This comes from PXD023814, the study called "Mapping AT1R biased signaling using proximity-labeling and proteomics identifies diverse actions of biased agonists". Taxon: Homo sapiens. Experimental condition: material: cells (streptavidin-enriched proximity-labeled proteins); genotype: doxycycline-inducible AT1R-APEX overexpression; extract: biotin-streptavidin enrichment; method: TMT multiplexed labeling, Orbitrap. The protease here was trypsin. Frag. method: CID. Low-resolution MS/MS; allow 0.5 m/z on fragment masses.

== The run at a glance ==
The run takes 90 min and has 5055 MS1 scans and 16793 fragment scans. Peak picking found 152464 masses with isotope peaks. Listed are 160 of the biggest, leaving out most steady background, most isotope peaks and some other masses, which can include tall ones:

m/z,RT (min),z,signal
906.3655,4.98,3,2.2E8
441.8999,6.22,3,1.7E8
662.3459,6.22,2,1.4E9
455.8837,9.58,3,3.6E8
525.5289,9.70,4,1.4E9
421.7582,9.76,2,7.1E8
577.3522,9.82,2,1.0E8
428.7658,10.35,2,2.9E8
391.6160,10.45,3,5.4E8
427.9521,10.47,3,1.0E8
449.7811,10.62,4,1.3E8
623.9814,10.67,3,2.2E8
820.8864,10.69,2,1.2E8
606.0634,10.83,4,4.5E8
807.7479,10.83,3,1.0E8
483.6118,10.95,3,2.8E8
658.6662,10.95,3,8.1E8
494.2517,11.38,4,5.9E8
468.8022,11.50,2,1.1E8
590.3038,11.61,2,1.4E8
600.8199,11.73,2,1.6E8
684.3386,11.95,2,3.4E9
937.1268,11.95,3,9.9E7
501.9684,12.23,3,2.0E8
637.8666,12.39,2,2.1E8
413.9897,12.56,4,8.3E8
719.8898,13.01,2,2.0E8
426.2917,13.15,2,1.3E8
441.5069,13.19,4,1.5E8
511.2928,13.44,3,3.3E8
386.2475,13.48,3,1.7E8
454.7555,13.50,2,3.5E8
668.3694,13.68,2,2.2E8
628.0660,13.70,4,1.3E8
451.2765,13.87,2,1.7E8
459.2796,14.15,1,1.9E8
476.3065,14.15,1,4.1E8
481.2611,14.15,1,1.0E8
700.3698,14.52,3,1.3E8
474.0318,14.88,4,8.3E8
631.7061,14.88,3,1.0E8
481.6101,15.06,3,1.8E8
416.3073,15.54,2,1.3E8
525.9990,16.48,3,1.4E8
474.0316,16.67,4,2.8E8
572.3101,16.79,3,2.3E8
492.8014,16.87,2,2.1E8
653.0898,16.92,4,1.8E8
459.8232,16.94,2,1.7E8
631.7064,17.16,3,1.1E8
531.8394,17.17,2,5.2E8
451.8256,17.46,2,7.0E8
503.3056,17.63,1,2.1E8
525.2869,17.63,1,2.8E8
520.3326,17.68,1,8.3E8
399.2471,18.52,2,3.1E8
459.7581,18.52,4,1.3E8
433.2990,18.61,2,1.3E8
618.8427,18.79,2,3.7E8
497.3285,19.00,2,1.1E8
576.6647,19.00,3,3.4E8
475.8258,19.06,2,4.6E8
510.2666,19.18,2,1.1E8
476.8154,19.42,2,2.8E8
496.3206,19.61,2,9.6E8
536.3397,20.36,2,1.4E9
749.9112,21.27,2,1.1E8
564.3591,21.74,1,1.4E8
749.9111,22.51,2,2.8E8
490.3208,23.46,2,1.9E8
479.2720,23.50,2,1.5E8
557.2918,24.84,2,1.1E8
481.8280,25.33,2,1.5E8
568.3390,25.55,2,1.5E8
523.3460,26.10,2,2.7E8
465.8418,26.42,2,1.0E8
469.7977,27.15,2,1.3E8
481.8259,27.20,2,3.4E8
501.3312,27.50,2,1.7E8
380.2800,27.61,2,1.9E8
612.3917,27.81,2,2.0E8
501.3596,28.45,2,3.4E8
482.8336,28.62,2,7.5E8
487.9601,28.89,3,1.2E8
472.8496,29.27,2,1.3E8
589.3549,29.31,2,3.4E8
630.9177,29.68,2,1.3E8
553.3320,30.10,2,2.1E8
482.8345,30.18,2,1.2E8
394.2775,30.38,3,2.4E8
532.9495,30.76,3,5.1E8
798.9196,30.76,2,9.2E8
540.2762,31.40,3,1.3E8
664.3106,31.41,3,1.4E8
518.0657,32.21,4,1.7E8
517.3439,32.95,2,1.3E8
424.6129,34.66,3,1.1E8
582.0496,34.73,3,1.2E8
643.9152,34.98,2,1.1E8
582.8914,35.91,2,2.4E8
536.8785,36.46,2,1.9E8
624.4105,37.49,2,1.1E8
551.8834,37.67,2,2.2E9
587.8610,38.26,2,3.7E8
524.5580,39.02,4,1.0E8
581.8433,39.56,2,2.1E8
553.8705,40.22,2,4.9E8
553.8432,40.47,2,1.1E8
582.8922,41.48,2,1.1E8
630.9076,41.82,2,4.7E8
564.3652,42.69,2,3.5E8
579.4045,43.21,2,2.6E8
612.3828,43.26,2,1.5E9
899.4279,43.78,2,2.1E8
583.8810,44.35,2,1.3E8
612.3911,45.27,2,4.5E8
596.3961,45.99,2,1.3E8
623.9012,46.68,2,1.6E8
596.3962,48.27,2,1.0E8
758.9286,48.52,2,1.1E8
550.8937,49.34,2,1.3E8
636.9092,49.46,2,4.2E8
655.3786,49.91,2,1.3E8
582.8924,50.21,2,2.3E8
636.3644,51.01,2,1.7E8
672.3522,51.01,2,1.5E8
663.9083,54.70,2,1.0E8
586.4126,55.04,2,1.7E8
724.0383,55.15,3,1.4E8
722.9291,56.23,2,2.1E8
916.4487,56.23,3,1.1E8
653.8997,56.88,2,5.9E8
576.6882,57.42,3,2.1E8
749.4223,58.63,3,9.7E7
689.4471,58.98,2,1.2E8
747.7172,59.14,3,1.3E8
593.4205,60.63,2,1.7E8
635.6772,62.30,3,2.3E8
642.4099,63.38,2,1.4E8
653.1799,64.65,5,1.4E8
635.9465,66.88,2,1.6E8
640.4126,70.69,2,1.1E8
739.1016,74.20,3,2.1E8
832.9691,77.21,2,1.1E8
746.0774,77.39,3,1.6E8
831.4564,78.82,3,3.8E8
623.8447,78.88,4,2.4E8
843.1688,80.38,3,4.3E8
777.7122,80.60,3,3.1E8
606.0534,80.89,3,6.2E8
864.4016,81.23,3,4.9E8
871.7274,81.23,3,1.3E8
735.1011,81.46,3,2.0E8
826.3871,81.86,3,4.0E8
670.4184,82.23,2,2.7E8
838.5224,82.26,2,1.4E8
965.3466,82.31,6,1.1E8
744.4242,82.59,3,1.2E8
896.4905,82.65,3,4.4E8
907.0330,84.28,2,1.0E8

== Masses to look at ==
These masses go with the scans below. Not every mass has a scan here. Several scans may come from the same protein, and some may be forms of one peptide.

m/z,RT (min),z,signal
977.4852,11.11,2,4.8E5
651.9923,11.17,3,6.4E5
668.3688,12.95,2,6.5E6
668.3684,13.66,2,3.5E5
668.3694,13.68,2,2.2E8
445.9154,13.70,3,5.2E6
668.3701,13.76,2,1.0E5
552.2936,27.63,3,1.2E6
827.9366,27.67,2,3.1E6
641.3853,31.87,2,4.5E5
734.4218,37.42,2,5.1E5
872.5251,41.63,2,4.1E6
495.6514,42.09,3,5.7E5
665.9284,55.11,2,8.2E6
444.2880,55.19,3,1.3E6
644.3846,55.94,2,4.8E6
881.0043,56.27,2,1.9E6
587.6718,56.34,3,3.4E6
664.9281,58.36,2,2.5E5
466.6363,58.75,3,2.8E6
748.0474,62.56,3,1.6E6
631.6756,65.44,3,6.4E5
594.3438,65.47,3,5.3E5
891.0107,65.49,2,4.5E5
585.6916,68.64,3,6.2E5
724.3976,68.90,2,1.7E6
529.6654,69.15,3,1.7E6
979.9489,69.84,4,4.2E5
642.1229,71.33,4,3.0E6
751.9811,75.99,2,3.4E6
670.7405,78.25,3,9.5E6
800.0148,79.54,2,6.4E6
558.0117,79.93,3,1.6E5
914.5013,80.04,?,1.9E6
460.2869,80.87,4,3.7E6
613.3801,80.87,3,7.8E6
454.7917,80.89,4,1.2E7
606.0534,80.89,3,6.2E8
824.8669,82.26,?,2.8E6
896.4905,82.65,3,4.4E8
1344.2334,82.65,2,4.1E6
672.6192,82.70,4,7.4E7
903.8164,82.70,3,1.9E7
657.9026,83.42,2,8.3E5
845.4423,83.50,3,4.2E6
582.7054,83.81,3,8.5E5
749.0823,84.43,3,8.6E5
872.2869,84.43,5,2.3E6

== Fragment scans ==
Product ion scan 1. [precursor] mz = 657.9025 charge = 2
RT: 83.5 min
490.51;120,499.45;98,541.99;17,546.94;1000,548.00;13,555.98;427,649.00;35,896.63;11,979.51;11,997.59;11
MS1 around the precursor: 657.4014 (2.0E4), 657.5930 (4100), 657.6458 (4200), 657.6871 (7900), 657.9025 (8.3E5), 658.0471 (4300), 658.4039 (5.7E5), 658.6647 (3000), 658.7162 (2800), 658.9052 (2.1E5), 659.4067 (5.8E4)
Possible identities: {"[TMT6plex]-AAALVLQTIW": 0.85}
Annotation: y4 (546.94), y4+i (548.00), b4 (555.98), parent-H2O^2 (649.00), b8-H2O (979.51)

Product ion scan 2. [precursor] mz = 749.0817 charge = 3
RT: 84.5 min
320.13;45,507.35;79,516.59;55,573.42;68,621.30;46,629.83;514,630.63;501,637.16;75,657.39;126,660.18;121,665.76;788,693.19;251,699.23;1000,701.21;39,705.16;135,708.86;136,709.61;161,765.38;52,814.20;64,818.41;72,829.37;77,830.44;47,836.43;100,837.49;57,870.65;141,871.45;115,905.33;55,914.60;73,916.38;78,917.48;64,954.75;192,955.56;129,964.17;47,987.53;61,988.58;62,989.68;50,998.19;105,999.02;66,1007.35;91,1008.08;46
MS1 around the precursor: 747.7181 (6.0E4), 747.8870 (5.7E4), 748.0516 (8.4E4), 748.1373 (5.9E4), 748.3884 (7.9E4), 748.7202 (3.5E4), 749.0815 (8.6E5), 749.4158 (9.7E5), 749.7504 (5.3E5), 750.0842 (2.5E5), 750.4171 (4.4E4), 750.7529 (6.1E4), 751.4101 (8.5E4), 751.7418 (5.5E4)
Possible identities: {"[TMT6plex]-LNVTSTWNLASPLLSVSVD": 0.90}
Annotation: y3 (320.13), b9^2 (629.83), b4 (657.39), b10^2 (665.76), b11^2 (708.86), y8 (829.37), y8+i (830.44), b14^2 (870.65), y9 (916.38), b16-H2O^2 (954.75), y10 (987.53), b17-H2O^2 (998.19), b17^2 (1007.35)

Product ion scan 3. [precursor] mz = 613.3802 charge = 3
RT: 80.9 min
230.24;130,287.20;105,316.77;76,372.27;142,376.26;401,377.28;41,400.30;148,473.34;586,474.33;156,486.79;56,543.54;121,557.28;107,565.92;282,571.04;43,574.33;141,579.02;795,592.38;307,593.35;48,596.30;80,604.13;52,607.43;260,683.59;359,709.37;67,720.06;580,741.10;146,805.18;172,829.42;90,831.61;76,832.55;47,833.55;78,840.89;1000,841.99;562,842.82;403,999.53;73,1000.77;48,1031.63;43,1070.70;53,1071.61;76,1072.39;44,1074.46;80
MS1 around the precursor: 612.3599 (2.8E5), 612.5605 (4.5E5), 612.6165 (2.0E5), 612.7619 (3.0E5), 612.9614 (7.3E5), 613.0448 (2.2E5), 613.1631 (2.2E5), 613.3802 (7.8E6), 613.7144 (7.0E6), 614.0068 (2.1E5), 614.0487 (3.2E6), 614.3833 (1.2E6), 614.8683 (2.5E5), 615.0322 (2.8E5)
Possible identities: {"[TMT6plex]-GIPVLVGLLDHPK[TMT6plex], carrying a sodium ion in place of a proton (+21.982 Da) at an undetermined site": 0.90}
Annotation: b1 (287.20), a2 (372.27), y1 (376.26), y1+i (377.28), b2 (400.30), y2 (473.34), y2+i (474.33), y3-H2O (592.38), b4 (596.30), parent-H2O^3 (607.43), b11^2 (683.59), b5 (709.37), y11^2 (720.06)

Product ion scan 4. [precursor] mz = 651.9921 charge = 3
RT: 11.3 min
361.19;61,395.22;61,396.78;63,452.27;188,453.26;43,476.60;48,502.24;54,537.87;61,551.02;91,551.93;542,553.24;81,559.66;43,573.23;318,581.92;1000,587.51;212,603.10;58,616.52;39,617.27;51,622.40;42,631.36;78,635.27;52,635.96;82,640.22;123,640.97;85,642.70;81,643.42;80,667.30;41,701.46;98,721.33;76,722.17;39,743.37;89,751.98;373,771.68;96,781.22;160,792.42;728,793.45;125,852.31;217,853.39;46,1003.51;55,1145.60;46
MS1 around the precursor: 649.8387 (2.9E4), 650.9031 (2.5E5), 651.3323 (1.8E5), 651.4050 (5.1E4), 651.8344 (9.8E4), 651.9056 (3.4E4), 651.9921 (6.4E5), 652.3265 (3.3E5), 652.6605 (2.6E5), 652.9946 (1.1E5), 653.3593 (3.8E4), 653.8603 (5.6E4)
Possible identities: {"[TMT6plex]-YQEAAPNVANNTGPHAA": 0.99}
Annotation: y4 (395.22), y5 (452.27), y5+i (453.26), b8^2 (551.93), y6 (553.24), y12-H2O^2 or y12-NH3^2 (573.23), y12^2 (581.92), b9^2 (587.51), y13^2 (617.27), a3 (622.40), b10-H2O^2 (635.27), y7 (667.30), b11^2 (701.46), b4 (721.33), b4+i (722.17), b12^2 (751.98), y16^2 or y8 (781.22), b5 (792.42), b5+i (793.45), y9 (852.31), y9+i (853.39), b7 (1003.51)

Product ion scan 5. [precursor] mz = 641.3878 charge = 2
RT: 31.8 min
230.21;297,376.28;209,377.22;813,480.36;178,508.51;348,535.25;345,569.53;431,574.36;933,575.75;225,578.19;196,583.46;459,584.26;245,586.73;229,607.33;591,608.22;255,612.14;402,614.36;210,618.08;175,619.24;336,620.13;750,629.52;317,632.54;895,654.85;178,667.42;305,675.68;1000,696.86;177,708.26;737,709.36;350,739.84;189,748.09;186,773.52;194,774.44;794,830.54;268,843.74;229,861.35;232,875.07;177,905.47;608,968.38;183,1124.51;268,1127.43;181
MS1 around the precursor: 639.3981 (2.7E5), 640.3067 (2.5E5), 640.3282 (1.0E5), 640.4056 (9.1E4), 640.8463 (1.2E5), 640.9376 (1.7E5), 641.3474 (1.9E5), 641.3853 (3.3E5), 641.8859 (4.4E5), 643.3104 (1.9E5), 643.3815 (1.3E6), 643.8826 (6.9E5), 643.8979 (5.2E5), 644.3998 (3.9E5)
Possible identities: {"[TMT6plex]-FMVTPTK[TMT6plex]": 0.95}
Annotation: y1 (376.28), b1 (377.22), a2 (480.36), y3 (574.36), b3 (607.33), b3+i (608.22), parent-H2O^2 (632.54), b4 (708.26), b4+i (709.36), y5 (774.44), y6 (905.47)

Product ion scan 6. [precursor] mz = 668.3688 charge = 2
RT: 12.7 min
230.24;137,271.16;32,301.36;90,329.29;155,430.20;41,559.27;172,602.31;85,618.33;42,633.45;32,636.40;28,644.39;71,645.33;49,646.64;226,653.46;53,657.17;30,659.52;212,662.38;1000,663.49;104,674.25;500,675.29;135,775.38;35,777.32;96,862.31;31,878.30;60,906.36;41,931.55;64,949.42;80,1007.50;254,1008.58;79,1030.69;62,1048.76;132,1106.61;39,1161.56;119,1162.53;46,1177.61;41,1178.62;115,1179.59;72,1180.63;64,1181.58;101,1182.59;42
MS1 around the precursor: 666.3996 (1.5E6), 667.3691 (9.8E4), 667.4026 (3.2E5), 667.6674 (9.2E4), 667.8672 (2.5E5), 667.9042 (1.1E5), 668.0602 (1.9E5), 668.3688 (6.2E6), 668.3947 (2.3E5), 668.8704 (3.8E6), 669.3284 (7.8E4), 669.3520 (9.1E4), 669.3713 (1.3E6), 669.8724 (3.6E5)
Possible identities: {"[TMT6plex]-VTEDTSSVLR": 0.99}
Annotation: y2-NH3 (271.16), b1 (329.29), b2 (430.20), b3 (559.27), y6-H2O (644.39), parent-H2O^2 (659.52), y6 (662.38), y6+i (663.49), b4 (674.25), b4+i (675.29), b5 (775.38), y7 (777.32), b6 (862.31), y8 (906.36), b7-H2O (931.55), b7 (949.42), y9 (1007.50), y9+i (1008.58), b9 (1161.56), b9+i (1162.53)

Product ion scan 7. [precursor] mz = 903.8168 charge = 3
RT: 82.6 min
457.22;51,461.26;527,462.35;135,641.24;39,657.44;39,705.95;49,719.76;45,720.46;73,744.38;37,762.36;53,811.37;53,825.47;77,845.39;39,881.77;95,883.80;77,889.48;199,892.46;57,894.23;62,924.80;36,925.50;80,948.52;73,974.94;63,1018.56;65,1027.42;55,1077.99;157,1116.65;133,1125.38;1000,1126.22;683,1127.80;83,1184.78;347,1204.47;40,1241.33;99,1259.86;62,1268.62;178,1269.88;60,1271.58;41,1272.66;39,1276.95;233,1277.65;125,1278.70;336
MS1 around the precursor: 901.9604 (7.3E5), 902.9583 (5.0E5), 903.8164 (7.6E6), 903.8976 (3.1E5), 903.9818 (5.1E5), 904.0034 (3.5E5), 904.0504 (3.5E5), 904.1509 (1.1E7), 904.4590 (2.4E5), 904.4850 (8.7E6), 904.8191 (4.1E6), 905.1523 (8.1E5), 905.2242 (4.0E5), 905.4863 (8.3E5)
Possible identities: none found

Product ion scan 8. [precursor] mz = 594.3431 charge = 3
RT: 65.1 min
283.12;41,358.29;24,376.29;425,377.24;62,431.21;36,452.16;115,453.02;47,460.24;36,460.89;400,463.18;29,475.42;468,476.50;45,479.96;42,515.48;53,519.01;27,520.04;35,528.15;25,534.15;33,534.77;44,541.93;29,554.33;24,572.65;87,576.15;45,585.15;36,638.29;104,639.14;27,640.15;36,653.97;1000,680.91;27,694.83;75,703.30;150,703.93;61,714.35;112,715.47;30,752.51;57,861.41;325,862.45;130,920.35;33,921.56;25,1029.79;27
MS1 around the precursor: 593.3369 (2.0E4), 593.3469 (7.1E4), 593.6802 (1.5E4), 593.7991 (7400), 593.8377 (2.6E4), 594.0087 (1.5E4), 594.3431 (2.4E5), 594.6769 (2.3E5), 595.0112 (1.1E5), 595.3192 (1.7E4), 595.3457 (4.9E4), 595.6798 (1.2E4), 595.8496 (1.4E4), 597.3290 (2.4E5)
Possible identities: {"[TMT6plex]-QIGWFPANYVK[TMT6plex]": 0.99}
Annotation: y1 (376.29), y1+i (377.24), b5^2 (431.21), y6-NH3^2 or y6-H2O^2 (452.16), y6^2 (460.89), y2 (475.42), y2+i (476.50), b6^2 (479.96), b7^2 (515.48), b8^2 (572.65), y3 (638.29), y3+i (639.14), b9^2 (653.97), b10^2 (703.30), b4 (714.35), b4+i (715.47), y4 (752.51), b5 (861.41), b5+i (862.45)

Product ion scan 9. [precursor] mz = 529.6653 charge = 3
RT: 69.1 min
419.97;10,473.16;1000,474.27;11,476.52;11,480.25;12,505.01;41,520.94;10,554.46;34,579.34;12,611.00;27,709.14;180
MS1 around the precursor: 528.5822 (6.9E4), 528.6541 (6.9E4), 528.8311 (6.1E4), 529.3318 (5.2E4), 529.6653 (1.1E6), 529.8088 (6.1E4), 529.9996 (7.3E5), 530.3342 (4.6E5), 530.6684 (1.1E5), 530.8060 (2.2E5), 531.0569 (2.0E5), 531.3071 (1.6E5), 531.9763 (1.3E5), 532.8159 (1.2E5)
Possible identities: {"GIPVLVGLLDHPK[TMT6plex]": 0.99}
Annotation: y2 (473.16), y2+i (474.27), y8^2 (554.46), b6 (579.34), y9^2 (611.00), y11^2 (709.14)

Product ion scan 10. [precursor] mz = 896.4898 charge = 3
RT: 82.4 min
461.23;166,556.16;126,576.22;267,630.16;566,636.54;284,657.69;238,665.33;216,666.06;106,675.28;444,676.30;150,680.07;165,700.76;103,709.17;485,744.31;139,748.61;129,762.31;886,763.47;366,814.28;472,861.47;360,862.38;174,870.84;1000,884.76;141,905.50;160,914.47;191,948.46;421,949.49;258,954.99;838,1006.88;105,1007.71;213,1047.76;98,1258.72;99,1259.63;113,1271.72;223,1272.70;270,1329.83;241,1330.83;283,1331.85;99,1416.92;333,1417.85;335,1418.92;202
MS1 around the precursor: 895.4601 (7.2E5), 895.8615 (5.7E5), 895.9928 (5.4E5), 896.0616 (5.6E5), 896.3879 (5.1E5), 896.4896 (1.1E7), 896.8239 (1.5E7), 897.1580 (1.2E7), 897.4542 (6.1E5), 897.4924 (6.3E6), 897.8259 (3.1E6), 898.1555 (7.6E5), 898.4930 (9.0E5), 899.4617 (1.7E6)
Relative to scan 2, this peptide measures about 442.22 Da heavier. Shared peaks include scan 2's b9^2, b11^2 and b14^2. Shifted by that mass: that scan's y3 to 762.31 (y7 here), y8 to 1271.72 (y12 here).
Possible identities: {"[TMT6plex]-LNVTSTWNLASPLLSVSVDGTQR": 0.99}
Annotation: y4 (461.23), b3 (556.16), y5 (576.22), b9^2 (630.16), y12^2 (636.54), y6 (675.28), y6+i (676.30), y13^2 (680.07), b11^2 (709.17), b5 or y7-H2O (744.31), b12-H2O^2 (748.61), y7 (762.31), y7+i (763.47), b13^2 (814.28), y8 (861.47), y8+i (862.38), b14^2 (870.84), b15^2 (914.47), y9 (948.46), y9+i (949.49), b18-H2O^2 (1047.76), b9 (1258.72), y12 (1271.72), b10 (1329.83), b11 (1416.92), b11+i (1417.85)

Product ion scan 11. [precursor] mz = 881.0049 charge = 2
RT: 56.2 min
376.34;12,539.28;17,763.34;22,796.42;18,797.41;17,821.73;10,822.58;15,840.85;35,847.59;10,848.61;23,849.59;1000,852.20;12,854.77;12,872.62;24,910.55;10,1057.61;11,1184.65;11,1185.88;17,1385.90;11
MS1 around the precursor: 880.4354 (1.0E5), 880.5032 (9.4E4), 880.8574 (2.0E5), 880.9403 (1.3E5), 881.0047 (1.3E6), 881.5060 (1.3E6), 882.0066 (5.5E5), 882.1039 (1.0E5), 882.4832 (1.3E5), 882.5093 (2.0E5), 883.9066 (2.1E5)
Possible identities: {"[TMT6plex]-M[Oxidation]SIQFLGTVYK[TMT6plex]": 0.90}
Annotation: y2 (539.28)

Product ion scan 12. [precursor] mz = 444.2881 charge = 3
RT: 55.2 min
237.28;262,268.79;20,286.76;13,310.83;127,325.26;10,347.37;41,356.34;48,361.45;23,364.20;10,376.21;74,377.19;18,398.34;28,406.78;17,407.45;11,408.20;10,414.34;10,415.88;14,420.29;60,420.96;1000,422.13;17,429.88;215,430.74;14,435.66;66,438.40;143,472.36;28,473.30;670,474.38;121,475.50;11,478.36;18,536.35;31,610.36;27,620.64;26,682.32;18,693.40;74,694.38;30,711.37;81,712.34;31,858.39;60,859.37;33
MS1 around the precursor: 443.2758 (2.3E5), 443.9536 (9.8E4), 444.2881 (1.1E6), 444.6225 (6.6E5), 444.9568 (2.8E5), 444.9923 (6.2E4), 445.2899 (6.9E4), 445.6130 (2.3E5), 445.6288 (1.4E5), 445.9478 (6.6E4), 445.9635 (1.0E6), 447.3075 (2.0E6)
Possible identities: {"[TMT6plex]-VPALTFPK[TMT6plex]": 0.95}
Annotation: y2^2 (237.28), y3^2 (310.83), b5-H2O^2 (347.37), b5^2 (356.34), y4^2 (361.45), y1 (376.21), y1+i (377.19), a2 (398.34), b6-H2O^2 (420.96), b6^2 (429.88), parent-H2O^3 (438.40), y2 (473.30), y2+i (474.38), b4 (610.36), b5-H2O (693.40), b5-H2O+i (694.38), b5 (711.37), b5+i (712.34), b6 (858.39), b6+i (859.37)

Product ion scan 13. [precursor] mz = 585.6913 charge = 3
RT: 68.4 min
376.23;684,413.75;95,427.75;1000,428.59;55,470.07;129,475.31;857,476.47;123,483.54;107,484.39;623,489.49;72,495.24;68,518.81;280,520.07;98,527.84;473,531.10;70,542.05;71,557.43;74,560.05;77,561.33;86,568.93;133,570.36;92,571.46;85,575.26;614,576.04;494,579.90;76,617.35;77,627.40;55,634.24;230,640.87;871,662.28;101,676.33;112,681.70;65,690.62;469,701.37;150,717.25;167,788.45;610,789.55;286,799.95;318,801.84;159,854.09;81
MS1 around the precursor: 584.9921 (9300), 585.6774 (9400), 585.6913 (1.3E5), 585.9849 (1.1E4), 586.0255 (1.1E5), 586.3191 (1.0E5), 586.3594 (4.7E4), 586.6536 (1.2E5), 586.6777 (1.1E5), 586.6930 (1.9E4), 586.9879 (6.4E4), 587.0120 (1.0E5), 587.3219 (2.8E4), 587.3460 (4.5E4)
Possible identities: {"[TMT6plex]-DMLQHISLLVK[TMT6plex]": 0.99}
Annotation: y1 (376.23), b5^2 (427.75), y2 (475.31), y2+i (476.47), b6^2 (484.39), b7-H2O^2 (518.81), y7^2 (520.07), b7^2 (527.84), a3 (561.33), y3-H2O (570.36), parent-H2O^3 (579.90), b9^2 or y9^2 (640.87), b10^2 (690.62), y4 (701.37), b4 (717.25), y5 (788.45), y5+i (789.55)

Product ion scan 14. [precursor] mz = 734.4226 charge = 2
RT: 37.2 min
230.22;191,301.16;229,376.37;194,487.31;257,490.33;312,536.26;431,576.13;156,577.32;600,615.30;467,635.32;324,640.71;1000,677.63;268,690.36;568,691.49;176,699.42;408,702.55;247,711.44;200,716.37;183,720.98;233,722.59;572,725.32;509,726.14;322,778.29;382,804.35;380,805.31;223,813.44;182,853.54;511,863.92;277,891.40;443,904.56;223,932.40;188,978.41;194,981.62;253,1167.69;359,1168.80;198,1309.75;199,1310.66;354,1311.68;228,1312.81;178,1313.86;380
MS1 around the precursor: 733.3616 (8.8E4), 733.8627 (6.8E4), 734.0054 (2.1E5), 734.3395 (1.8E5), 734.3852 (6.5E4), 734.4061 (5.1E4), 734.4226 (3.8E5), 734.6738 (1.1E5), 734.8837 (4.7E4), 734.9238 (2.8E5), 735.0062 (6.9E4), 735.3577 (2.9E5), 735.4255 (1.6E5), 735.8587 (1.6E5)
Possible identities: {"[TMT6plex]-AWQYLSGGK[TMT6plex]": 0.99}
Annotation: b1 (301.16), y1 (376.37), b2 (487.31), y3 (490.33), y4 (577.32), b3 (615.30), y5 (690.36), y5+i (691.49), parent-H2O^2 (725.32), b4 (778.29), y6 (853.54), b5 (891.40), b6 (978.41), y7 (981.62), y8 (1167.69), y8+i (1168.80)

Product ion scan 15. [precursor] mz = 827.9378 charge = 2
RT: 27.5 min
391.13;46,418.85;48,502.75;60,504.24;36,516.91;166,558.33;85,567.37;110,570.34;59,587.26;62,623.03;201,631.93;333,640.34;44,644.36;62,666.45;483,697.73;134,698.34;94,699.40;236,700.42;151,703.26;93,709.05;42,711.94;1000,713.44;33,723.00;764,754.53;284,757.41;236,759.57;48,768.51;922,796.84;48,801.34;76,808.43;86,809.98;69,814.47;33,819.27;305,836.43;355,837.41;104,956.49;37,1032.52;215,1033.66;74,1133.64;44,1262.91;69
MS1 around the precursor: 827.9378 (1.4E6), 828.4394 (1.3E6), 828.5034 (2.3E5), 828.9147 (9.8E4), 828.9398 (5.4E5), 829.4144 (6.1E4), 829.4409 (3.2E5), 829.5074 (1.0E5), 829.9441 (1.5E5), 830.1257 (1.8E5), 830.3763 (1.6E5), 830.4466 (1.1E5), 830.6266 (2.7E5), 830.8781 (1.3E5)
Possible identities: {"[TMT6plex]-LQVEHPVTEC[Carbamidomethyl]IT": 0.99}
Annotation: y4-H2O (504.24), b7^2 (516.91), b8-H2O^2 (558.33), b8^2 (567.37), b3 (570.34), y5 or b9-H2O^2 (623.03), b9^2 (631.93), b4 (699.40), b10^2 (711.94), b11^2 (768.51), y7-H2O (801.34), a5 (808.43), b5 (836.43), b5+i (837.41), y8 (956.49), b7 (1032.52), b7+i (1033.66), b8 (1133.64)

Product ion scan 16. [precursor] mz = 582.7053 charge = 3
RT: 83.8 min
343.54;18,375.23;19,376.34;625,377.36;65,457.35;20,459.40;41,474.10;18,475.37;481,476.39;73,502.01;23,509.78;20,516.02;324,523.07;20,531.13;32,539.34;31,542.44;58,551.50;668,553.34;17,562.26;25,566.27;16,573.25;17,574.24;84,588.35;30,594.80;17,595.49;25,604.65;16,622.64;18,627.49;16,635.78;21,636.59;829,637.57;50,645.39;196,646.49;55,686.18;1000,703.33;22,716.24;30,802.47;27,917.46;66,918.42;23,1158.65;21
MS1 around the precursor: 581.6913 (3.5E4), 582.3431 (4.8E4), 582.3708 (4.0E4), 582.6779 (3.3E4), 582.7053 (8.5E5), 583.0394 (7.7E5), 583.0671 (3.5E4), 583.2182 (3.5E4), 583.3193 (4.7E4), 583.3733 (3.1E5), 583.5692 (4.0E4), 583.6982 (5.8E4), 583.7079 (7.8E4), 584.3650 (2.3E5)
Possible identities: {"[TMT6plex]-FLNVVDIAGLVK[TMT6plex]": 0.90}
Annotation: y1 (376.34), b6^2 (459.40), y2 (475.37), y2+i (476.39), b7^2 (516.02), b8-H2O^2 (542.44), b8^2 (551.50), y3 (588.35), b10^2 (636.59), y4 (645.39), y4+i (646.49), b11^2 (686.18), b4 (703.33), y5 (716.24), b5 (802.47), b6 (917.46), b6+i (918.42), b9 (1158.65)

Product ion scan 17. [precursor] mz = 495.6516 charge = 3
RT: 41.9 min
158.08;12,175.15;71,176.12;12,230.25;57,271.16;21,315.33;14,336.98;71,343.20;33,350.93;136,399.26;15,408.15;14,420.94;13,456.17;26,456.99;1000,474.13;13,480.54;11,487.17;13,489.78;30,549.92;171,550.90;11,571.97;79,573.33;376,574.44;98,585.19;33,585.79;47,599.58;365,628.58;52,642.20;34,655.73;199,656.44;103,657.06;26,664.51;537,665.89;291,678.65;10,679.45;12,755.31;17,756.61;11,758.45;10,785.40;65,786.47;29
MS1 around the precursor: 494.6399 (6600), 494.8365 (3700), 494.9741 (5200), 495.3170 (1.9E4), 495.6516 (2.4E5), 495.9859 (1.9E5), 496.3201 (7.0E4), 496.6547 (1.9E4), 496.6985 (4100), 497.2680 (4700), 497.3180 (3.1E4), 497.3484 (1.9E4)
Possible identities: {"[TMT6plex]-LK[TMT6plex]PDWVLR": 0.99}
Annotation: y1 (175.15), y2-NH3 (271.16), b1 (343.20), b2^2 (350.93), b4^2 (456.99), parent-H2O^3 (489.78), b5^2 (549.92), y7^2 (571.97), y4 (573.33), y4+i (574.44), b6^2 (599.58), b7^2 (655.73), y6 (785.40), y6+i (786.47)

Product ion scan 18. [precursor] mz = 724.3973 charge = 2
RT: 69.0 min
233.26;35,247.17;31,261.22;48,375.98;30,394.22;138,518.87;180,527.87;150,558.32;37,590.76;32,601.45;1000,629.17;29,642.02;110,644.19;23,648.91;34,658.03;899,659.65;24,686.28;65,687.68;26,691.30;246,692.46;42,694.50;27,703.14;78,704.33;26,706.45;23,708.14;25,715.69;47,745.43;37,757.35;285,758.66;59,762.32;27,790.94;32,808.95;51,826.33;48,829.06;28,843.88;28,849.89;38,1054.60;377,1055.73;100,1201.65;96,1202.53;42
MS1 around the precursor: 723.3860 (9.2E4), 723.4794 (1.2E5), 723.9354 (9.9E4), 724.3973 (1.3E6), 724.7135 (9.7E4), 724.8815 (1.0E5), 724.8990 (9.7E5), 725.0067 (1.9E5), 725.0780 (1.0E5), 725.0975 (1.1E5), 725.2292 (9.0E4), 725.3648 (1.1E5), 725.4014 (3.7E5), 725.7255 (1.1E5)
Possible identities: {"[TMT6plex]-VVEEAPSIFLD": 0.80}
Annotation: y2 (247.17), y3 (394.22), b4 (686.28), y6 (691.30), y6+i (692.46), b5 (757.35), y7 (762.32), b8 (1054.60), b8+i (1055.73), b9 (1201.65), b9+i (1202.53)

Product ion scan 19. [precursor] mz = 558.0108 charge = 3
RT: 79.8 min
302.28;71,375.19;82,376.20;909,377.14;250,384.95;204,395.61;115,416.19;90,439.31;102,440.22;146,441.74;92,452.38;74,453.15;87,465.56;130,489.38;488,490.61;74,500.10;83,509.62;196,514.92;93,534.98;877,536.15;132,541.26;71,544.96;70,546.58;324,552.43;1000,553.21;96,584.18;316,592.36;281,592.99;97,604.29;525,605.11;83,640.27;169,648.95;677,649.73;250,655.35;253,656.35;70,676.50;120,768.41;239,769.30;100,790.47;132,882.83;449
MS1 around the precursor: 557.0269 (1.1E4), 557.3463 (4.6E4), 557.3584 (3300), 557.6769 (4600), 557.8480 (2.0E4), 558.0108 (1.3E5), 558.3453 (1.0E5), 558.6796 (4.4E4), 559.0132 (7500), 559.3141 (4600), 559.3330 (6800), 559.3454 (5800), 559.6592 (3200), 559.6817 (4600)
Possible identities: {"[TMT6plex]-ALAVALNWDIK[TMT6plex]": 0.99}
Annotation: y1 (376.20), y1+i (377.14), b6^2 (384.95), b7^2 (441.74), y5^2 (453.15), y2 (489.38), y6^2 (509.62), b8^2 (534.98), y7^2 (544.96), b4 (584.18), b9^2 (592.36), y3 (604.29), y3+i (605.11), b10^2 (648.95), b5 (655.35), b5+i (656.35), b6 (768.41), b6+i (769.30), y4 (790.47)

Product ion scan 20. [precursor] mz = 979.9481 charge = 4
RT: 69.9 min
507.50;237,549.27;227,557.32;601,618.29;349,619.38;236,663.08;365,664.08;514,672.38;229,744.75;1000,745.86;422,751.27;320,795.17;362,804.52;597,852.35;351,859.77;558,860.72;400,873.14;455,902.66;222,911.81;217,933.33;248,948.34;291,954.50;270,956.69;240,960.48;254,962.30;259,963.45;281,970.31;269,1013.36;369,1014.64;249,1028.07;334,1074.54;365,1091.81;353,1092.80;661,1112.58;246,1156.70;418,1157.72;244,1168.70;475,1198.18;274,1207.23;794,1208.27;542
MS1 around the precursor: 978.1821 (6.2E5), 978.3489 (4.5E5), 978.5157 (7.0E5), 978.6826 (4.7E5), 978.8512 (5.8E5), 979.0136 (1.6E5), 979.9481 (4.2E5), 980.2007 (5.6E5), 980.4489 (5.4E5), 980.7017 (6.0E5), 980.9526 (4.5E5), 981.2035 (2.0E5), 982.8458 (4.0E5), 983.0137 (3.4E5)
Possible identities: {"[TMT6plex]-MQEPGQIVETYTEEDPEGAMSVVSVETSDDGTTR": 0.60}
Annotation: y5 (549.27), b3 (618.29), y7 (751.27), y8 (852.35), y19-H2O^2 (960.48), y9-H2O (963.45), b7 (1013.36), y21^2 (1091.81), b8 (1112.58)

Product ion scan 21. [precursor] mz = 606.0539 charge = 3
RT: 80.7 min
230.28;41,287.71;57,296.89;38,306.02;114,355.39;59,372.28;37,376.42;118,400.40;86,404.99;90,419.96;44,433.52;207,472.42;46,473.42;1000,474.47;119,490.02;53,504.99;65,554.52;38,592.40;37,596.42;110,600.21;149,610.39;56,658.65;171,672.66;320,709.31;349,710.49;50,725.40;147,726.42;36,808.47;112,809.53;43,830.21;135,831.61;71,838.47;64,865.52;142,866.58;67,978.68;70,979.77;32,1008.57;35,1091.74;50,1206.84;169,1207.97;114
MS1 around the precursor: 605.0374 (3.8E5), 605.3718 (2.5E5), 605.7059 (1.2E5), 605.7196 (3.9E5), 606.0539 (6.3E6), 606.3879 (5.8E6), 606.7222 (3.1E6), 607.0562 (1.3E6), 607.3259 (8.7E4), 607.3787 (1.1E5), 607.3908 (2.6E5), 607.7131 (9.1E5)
Compared with scan 9, this peptide measures about 229.17 Da heavier. The peaks in common include scan 9's y2 and y8^2. Moved by the same mass: scan 9's b6 to 808.47.
Possible identities: {"[TMT6plex]-GIPVLVGLLDHPK[TMT6plex]": 0.99}
Annotation: y3^2 (306.02), a2 (372.28), y1 (376.42), b2 (400.40), b6^2 (404.99), y5^2 (419.96), b7^2 (433.52), y2 (473.42), y2+i (474.47), b8^2 (490.02), y8^2 (554.52), y3-H2O (592.40), b4 (596.42), parent-H2O^3 (600.21), y3 (610.39), b11^2 (672.66), y11^2 or b5 (709.31), y4 (725.40), y4+i (726.42), b6 (808.47), b6+i (809.53), y5 (838.47), b7 (865.52), b7+i (866.58), b8 (978.68), b8+i (979.77), y7 (1008.57), b9 (1091.74), b10 (1206.84), b10+i (1207.97)

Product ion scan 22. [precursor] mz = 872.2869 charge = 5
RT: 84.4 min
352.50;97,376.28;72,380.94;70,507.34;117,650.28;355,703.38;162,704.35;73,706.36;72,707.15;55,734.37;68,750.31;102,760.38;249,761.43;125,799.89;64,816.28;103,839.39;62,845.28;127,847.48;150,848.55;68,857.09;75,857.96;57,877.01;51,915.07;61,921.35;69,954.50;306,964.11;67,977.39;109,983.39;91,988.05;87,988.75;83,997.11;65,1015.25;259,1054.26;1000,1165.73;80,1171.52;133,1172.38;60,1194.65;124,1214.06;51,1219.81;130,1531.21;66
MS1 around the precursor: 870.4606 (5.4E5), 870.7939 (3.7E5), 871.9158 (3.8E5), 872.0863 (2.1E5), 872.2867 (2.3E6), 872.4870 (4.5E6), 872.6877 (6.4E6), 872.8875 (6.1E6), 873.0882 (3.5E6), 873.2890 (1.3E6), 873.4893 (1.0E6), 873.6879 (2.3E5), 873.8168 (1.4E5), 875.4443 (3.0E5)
Possible identities: {"[TMT6plex]-NSFGVIPSTPLAIHTPLMPNQSIDVSLPLNTLGPVMK[TMT6plex]": 0.90}
Annotation: y4^2 (352.50), y1 (376.28), y5^2 (380.94), y2 (507.34), y10^2 (650.28), y4 (703.38), y4+i (704.35), b5 (734.37), y12^2 (750.31), y5 (760.38), y5+i (761.43), b6 (847.48), b6+i (848.55), y14^2 (857.09), b17^2 (988.05), b21-H2O^2 (1214.06)

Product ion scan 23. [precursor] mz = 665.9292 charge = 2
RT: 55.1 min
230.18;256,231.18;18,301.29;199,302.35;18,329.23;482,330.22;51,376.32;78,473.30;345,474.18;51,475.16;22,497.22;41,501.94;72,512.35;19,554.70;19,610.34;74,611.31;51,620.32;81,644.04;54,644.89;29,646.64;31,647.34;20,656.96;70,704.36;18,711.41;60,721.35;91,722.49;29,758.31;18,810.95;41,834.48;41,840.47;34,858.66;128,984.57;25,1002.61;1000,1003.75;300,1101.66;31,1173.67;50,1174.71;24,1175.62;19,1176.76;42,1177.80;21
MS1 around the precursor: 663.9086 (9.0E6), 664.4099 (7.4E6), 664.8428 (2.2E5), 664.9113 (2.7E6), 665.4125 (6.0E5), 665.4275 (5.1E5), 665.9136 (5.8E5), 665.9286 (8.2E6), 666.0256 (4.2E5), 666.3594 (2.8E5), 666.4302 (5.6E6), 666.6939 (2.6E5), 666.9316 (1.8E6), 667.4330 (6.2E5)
Same neutral mass as scan 12, at another charge and at about the same time. Shared peaks include that scan's b4, b5, b6, y1 and y2.
Possible identities: {"[TMT6plex]-VPALTFPK[TMT6plex]": 0.99}
Annotation: a1 (301.29), b1 (329.23), y1 (376.32), y2 (473.30), y2+i (474.18), b3 (497.22), y7^2 (501.94), b4 (610.34), y3 (620.32), parent-H2O^2 (656.96), y4-NH3 (704.36), b5 (711.41), y4 (721.35), y4+i (722.49), y5 (834.48), b6-H2O (840.47), b6 (858.66), y7-H2O (984.57), y7 (1002.61), y7+i (1003.75)

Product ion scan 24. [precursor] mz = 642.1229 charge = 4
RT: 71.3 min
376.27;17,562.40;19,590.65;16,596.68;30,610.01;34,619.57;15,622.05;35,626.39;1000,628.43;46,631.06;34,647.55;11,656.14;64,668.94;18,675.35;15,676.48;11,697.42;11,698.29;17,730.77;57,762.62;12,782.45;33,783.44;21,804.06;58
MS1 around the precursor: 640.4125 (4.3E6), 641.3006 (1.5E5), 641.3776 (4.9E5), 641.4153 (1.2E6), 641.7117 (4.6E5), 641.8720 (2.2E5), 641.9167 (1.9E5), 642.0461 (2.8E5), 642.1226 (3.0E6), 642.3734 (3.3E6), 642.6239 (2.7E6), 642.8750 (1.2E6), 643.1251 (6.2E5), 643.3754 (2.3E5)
Possible identities: {"[TMT6plex]-M[Oxidation]PVIK[TMT6plex]PDIANWELSVK[TMT6plex] with a sodium ion in place of a proton (+21.982 Da) (unlocalised)": 0.35}
Annotation: b7^2 (628.43), y9^2 (656.14)

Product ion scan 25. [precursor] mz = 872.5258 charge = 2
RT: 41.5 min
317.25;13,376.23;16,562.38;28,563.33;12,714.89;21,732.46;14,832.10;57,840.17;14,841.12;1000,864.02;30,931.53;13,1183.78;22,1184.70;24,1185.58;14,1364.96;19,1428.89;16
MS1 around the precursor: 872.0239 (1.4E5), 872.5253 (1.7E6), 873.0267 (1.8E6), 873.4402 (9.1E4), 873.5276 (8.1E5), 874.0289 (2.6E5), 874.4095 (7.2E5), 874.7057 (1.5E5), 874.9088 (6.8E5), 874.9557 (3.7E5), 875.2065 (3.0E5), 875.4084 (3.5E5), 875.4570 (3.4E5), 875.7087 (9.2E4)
Possible identities: {"[TMT6plex]-SPM[Oxidation]PGVVVAVSVK[TMT6plex]": 0.80}
Annotation: b1 (317.25), y1 (376.23), y3 (562.38), y3+i (563.33), y12^2 (714.89), y5 (732.46), y10 (1183.78)

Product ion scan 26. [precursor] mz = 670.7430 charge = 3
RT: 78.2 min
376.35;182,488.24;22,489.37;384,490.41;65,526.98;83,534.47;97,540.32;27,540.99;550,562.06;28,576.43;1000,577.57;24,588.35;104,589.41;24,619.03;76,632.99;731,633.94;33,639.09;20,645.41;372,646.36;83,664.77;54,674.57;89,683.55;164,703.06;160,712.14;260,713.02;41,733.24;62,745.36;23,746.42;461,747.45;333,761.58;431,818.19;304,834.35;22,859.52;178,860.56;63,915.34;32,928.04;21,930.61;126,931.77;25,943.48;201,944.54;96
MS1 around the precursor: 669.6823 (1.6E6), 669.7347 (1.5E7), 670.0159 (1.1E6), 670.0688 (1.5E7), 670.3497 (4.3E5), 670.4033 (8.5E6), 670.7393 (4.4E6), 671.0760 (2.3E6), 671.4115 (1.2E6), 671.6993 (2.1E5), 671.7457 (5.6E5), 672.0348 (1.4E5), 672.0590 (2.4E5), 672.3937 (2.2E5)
Possible identities: {"[TMT6plex]-LENFPIHAITGVLK[TMT6plex]": 0.99}
Annotation: y1 (376.35), y2 (489.37), y2+i (490.41), y8^2 (534.47), b7^2 (540.99), b8^2 (576.43), y3 (588.35), y3+i (589.41), b9^2 (632.99), y4 (645.41), y4+i (646.36), b10-H2O^2 (674.57), b10^2 (683.55), b11-H2O^2 (703.06), b11^2 (712.14), b4 (733.24), y5 (746.42), b12^2 (761.58), b13^2 (818.19), y13^2 (834.35), y6 (859.52), y6+i (860.56), y7 (930.61), y7+i (931.77), b6 (943.48), b6+i (944.54)

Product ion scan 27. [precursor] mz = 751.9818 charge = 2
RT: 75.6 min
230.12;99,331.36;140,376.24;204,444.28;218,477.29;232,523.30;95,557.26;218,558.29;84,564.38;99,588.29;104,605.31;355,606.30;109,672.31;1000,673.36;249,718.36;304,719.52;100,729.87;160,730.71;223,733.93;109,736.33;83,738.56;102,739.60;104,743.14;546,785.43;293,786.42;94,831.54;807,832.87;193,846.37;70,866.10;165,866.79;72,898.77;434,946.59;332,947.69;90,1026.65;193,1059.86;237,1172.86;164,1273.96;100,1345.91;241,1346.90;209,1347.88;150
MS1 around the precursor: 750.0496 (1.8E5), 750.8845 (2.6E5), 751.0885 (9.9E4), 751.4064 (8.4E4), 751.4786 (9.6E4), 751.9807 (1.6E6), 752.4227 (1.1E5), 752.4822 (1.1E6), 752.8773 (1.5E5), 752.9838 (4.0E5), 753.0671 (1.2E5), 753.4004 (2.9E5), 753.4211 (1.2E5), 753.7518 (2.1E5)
Possible identities: {"[TMT6plex]-TLLDLIQTK[TMT6plex]": 0.99}
Annotation: b1 (331.36), y1 (376.24), b2 (444.28), y2 (477.29), b3 (557.26), b3+i (558.29), y3-NH3 (588.29), y3 (605.31), y3+i (606.30), b4 (672.31), b4+i (673.36), y4 (718.36), y4+i (719.52), parent-H2O^2 (743.14), b5 (785.43), b5+i (786.42), y5 (831.54), b6 (898.77), y6 (946.59), y6+i (947.69), b7 (1026.65), y7 (1059.86), y8 (1172.86)

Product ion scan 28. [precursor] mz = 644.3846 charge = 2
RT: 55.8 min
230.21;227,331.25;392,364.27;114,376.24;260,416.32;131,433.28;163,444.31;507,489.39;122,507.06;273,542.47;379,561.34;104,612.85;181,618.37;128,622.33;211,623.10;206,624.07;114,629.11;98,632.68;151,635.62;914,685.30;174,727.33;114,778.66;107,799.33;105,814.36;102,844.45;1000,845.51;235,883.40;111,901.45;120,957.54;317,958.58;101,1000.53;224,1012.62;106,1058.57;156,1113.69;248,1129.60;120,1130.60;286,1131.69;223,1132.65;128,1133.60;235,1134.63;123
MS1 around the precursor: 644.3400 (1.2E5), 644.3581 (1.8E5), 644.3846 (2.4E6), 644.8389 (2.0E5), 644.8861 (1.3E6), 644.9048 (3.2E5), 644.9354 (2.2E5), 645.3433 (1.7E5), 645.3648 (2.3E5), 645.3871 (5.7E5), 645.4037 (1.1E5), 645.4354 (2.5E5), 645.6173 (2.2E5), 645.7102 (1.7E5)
Possible identities: {"[TMT6plex]-TLPWSSVLR": 0.99}
Annotation: b1 (331.25), a2 (416.32), b2 (444.31), y5 (561.34), parent-H2O^2 (635.62), b4 (727.33), b5 (814.36), y7 (844.45), y7+i (845.51), b6-H2O (883.40), b6 (901.45), y8 (957.54), y8+i (958.58), b7 (1000.53), b8 (1113.69)

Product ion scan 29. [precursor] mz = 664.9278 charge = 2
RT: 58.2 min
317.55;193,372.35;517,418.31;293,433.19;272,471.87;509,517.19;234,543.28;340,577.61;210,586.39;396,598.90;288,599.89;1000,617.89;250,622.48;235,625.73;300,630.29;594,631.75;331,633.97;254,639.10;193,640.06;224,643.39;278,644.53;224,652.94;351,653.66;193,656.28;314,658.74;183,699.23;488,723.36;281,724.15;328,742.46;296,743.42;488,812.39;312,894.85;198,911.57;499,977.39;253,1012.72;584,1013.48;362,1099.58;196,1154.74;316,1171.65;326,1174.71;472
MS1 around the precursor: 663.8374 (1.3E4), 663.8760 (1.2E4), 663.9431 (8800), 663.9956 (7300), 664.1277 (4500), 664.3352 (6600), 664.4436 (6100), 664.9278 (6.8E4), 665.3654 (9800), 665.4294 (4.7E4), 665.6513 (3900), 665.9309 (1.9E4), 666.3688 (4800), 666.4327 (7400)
Possible identities: {"[TMT6plex]-STVILQALVR": 0.99}
Annotation: b2 (418.31), b3 (517.19), y5 (586.39), b4 (630.29), parent-H2O^2 (656.28), y6 (699.23), b5 (743.42), y7 (812.39), y8 (911.57), y9 (1012.72), b9 (1154.74)

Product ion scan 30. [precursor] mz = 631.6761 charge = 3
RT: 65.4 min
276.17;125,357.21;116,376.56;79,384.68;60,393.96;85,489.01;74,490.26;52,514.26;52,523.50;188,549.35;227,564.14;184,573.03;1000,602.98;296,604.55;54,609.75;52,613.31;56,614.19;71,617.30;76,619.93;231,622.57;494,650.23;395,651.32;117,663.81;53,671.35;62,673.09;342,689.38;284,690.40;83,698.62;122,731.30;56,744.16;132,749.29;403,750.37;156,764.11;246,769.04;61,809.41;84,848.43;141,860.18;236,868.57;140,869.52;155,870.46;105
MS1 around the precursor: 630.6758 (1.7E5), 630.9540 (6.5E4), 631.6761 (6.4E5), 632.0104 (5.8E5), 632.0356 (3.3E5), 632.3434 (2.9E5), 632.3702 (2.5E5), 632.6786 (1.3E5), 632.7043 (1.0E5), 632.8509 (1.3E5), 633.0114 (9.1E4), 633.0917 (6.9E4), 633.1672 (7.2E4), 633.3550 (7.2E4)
Possible identities: {"[TMT6plex]-LTGSTPMQVVTC[Carbamidomethyl]LTR": 0.99}
Annotation: y2 (276.17), y8^2 (489.01), b8-H2O^2 (514.26), b8^2 (523.50), y4 (549.35), b9^2 (573.03), y10^2 (602.98), b10-H2O^2 (613.31), b10^2 (622.57), y5 (650.23), y5+i (651.32), b11-H2O^2 (663.81), b5-H2O (671.35), b11^2 (673.09), b5 (689.38), b5+i (690.40), y6-H2O (731.30), b12-H2O^2 (744.16), y6 (749.29), y6+i (750.37), b13^2 (809.41), y7 (848.43), b14^2 (860.18)

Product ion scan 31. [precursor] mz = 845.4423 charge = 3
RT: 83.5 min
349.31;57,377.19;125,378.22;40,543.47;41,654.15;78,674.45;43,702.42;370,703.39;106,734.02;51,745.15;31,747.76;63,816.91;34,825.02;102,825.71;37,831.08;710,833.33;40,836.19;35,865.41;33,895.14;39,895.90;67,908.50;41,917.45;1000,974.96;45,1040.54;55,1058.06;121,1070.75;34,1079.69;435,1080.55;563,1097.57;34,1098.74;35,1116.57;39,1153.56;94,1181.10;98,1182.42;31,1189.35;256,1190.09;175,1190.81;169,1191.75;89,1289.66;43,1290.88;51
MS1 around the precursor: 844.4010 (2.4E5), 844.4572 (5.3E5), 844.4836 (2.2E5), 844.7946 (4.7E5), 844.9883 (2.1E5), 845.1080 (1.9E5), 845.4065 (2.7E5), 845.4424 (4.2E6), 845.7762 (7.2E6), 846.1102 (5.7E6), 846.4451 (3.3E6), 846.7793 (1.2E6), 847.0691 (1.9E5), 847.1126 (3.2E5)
Possible identities: unassigned

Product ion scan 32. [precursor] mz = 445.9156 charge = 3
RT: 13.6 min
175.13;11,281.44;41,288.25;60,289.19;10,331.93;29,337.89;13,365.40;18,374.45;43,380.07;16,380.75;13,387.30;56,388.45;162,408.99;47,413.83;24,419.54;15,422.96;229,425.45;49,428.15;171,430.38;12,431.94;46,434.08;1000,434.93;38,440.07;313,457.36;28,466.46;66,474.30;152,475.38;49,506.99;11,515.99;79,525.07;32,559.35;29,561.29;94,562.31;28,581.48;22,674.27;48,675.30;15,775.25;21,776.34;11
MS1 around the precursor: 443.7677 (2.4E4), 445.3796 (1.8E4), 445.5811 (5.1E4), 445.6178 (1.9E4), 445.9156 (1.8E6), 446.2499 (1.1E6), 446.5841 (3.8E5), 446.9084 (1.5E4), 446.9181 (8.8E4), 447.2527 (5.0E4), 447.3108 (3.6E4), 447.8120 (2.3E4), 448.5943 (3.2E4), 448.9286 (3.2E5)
Possible identities: {"[TMT6plex]-VTEDTSSVLR": 0.99}
Annotation: y1 (175.13), y5^2 (281.44), y2 (288.25), y6^2 (331.93), y3 (387.30), b5^2 (388.45), b6-H2O^2 (422.96), b6^2 (431.94), parent-H2O^3 (440.07), y4-NH3 (457.36), y4 (474.30), b3 (559.35), y5 (561.29), y5+i (562.31), b9^2 (581.48), b4 (674.27), b4+i (675.30)

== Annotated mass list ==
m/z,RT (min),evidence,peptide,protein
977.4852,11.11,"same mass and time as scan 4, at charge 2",[TMT6plex]-YQEAAPNVANNTGPHAA,CTNND1
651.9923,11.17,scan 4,[TMT6plex]-YQEAAPNVANNTGPHAA,CTNND1
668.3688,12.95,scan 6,[TMT6plex]-VTEDTSSVLR,PCCA
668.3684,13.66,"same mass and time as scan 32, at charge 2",[TMT6plex]-VTEDTSSVLR,PCCA
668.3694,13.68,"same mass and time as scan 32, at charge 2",[TMT6plex]-VTEDTSSVLR,PCCA
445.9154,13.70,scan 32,[TMT6plex]-VTEDTSSVLR,PCCA
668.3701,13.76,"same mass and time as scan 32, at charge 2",[TMT6plex]-VTEDTSSVLR,PCCA
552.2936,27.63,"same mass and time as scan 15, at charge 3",[TMT6plex]-LQVEHPVTEC[Carbamidomethyl]IT,PCCA
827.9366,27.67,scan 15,[TMT6plex]-LQVEHPVTEC[Carbamidomethyl]IT,PCCA
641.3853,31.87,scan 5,[TMT6plex]-FMVTPTK[TMT6plex],SLC12A6
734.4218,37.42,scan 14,[TMT6plex]-AWQYLSGGK[TMT6plex],TBC1D10A
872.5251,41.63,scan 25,[TMT6plex]-SPM[Oxidation]PGVVVAVSVK[TMT6plex] (uncertain),"PCCA, if the peptide is right"
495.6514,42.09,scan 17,[TMT6plex]-LK[TMT6plex]PDWVLR,ASPM
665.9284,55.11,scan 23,[TMT6plex]-VPALTFPK[TMT6plex],GRIP1
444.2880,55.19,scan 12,[TMT6plex]-VPALTFPK[TMT6plex],GRIP1
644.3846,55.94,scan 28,[TMT6plex]-TLPWSSVLR,TBC1D10A
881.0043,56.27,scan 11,[TMT6plex]-M[Oxidation]SIQFLGTVYK[TMT6plex],PCCA
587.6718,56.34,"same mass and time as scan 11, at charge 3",[TMT6plex]-M[Oxidation]SIQFLGTVYK[TMT6plex],PCCA
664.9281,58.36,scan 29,[TMT6plex]-STVILQALVR,ASPM
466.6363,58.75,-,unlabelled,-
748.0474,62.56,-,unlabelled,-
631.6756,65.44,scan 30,[TMT6plex]-LTGSTPMQVVTC[Carbamidomethyl]LTR,NISCH
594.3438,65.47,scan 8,[TMT6plex]-QIGWFPANYVK[TMT6plex],ITSN1
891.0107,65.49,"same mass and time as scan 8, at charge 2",[TMT6plex]-QIGWFPANYVK[TMT6plex],ITSN1
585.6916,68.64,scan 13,[TMT6plex]-DMLQHISLLVK[TMT6plex],NOS1AP
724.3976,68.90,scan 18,[TMT6plex]-VVEEAPSIFLD (uncertain),"PCCA, if the peptide is right"
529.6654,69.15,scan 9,GIPVLVGLLDHPK[TMT6plex],CTNND1
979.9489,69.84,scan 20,[TMT6plex]-MQEPGQIVETYTEEDPEGAMSVVSVETSDDGTTR (uncertain),"CTNND1, if the peptide is right"
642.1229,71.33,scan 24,"[TMT6plex]-M[Oxidation]PVIK[TMT6plex]PDIANWELSVK[TMT6plex], carrying a sodium ion in place of a proton (+21.982 Da) at an undetermined site (only a guess)","PCCA, if the peptide is right"
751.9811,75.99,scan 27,[TMT6plex]-TLLDLIQTK[TMT6plex],AP2B1 (or a close relative)
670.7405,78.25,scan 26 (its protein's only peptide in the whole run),[TMT6plex]-LENFPIHAITGVLK[TMT6plex],MYO9B (rests on one peptide)
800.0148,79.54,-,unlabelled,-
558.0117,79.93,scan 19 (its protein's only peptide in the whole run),[TMT6plex]-ALAVALNWDIK[TMT6plex],DFFA (rests on one peptide)
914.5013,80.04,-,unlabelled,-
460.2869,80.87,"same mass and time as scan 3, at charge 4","[TMT6plex]-GIPVLVGLLDHPK[TMT6plex] and a sodium ion in place of a proton (+21.982 Da), position not fixed by the fragments",CTNND1
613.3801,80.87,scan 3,[TMT6plex]-GIPVLVGLLDHPK[TMT6plex] with a sodium ion in place of a proton (+21.982 Da); the site is not settled,CTNND1
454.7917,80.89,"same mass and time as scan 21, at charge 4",[TMT6plex]-GIPVLVGLLDHPK[TMT6plex],CTNND1
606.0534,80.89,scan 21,[TMT6plex]-GIPVLVGLLDHPK[TMT6plex],CTNND1
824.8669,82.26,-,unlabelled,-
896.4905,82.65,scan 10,[TMT6plex]-LNVTSTWNLASPLLSVSVDGTQR,PCCA
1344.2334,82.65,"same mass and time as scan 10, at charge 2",[TMT6plex]-LNVTSTWNLASPLLSVSVDGTQR,PCCA
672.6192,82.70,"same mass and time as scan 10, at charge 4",[TMT6plex]-LNVTSTWNLASPLLSVSVDGTQR,PCCA
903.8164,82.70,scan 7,unlabelled,-
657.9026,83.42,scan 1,[TMT6plex]-AAALVLQTIW,CTNND1
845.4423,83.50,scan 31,unlabelled,-
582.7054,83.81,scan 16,[TMT6plex]-FLNVVDIAGLVK[TMT6plex],OLA1
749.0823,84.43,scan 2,[TMT6plex]-LNVTSTWNLASPLLSVSVD,PCCA
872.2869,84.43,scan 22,[TMT6plex]-NSFGVIPSTPLAIHTPLMPNQSIDVSLPLNTLGPVMK[TMT6plex],AP2B1

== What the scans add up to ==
- Scans 1, 3, 4, 9 and 21: 3 peptides of Catenin delta-1 (CTNND1, O60716). These scans cover residues 409-421, 600-616 and 821-830 of its 968 residues. Scan 20 may belong here too.
- Scans 2, 6, 10, 11, 15 and 32: 5 peptides of Propionyl-CoA carboxylase alpha chain, mitochondrial (PCCA, P05165). These scans cover residues 354-365, 590-612, 625-635 and 654-663 of its 728 residues. Scans 18, 24 and 25 may belong here too.
- Scans 14 and 28: 2 peptides of TBC1 domain family member 10A (TBC1D10A, Q9BXI6). These scans cover residues 120-128 and 282-290 of its 508 residues.
- Scans 17 and 29: 2 peptides of Abnormal spindle-like microcephaly-associated protein (ASPM, Q8IZT6). These scans cover residues 3082-3091 and 3445-3452 of its 3477 residues.
- Scans 22 and 27: 2 peptides of AP-2 complex subunit beta (AP2B1, P63010). These scans cover residues 394-402 and 760-796 of its 937 residues. 1 of the peptides could also come from a close relative.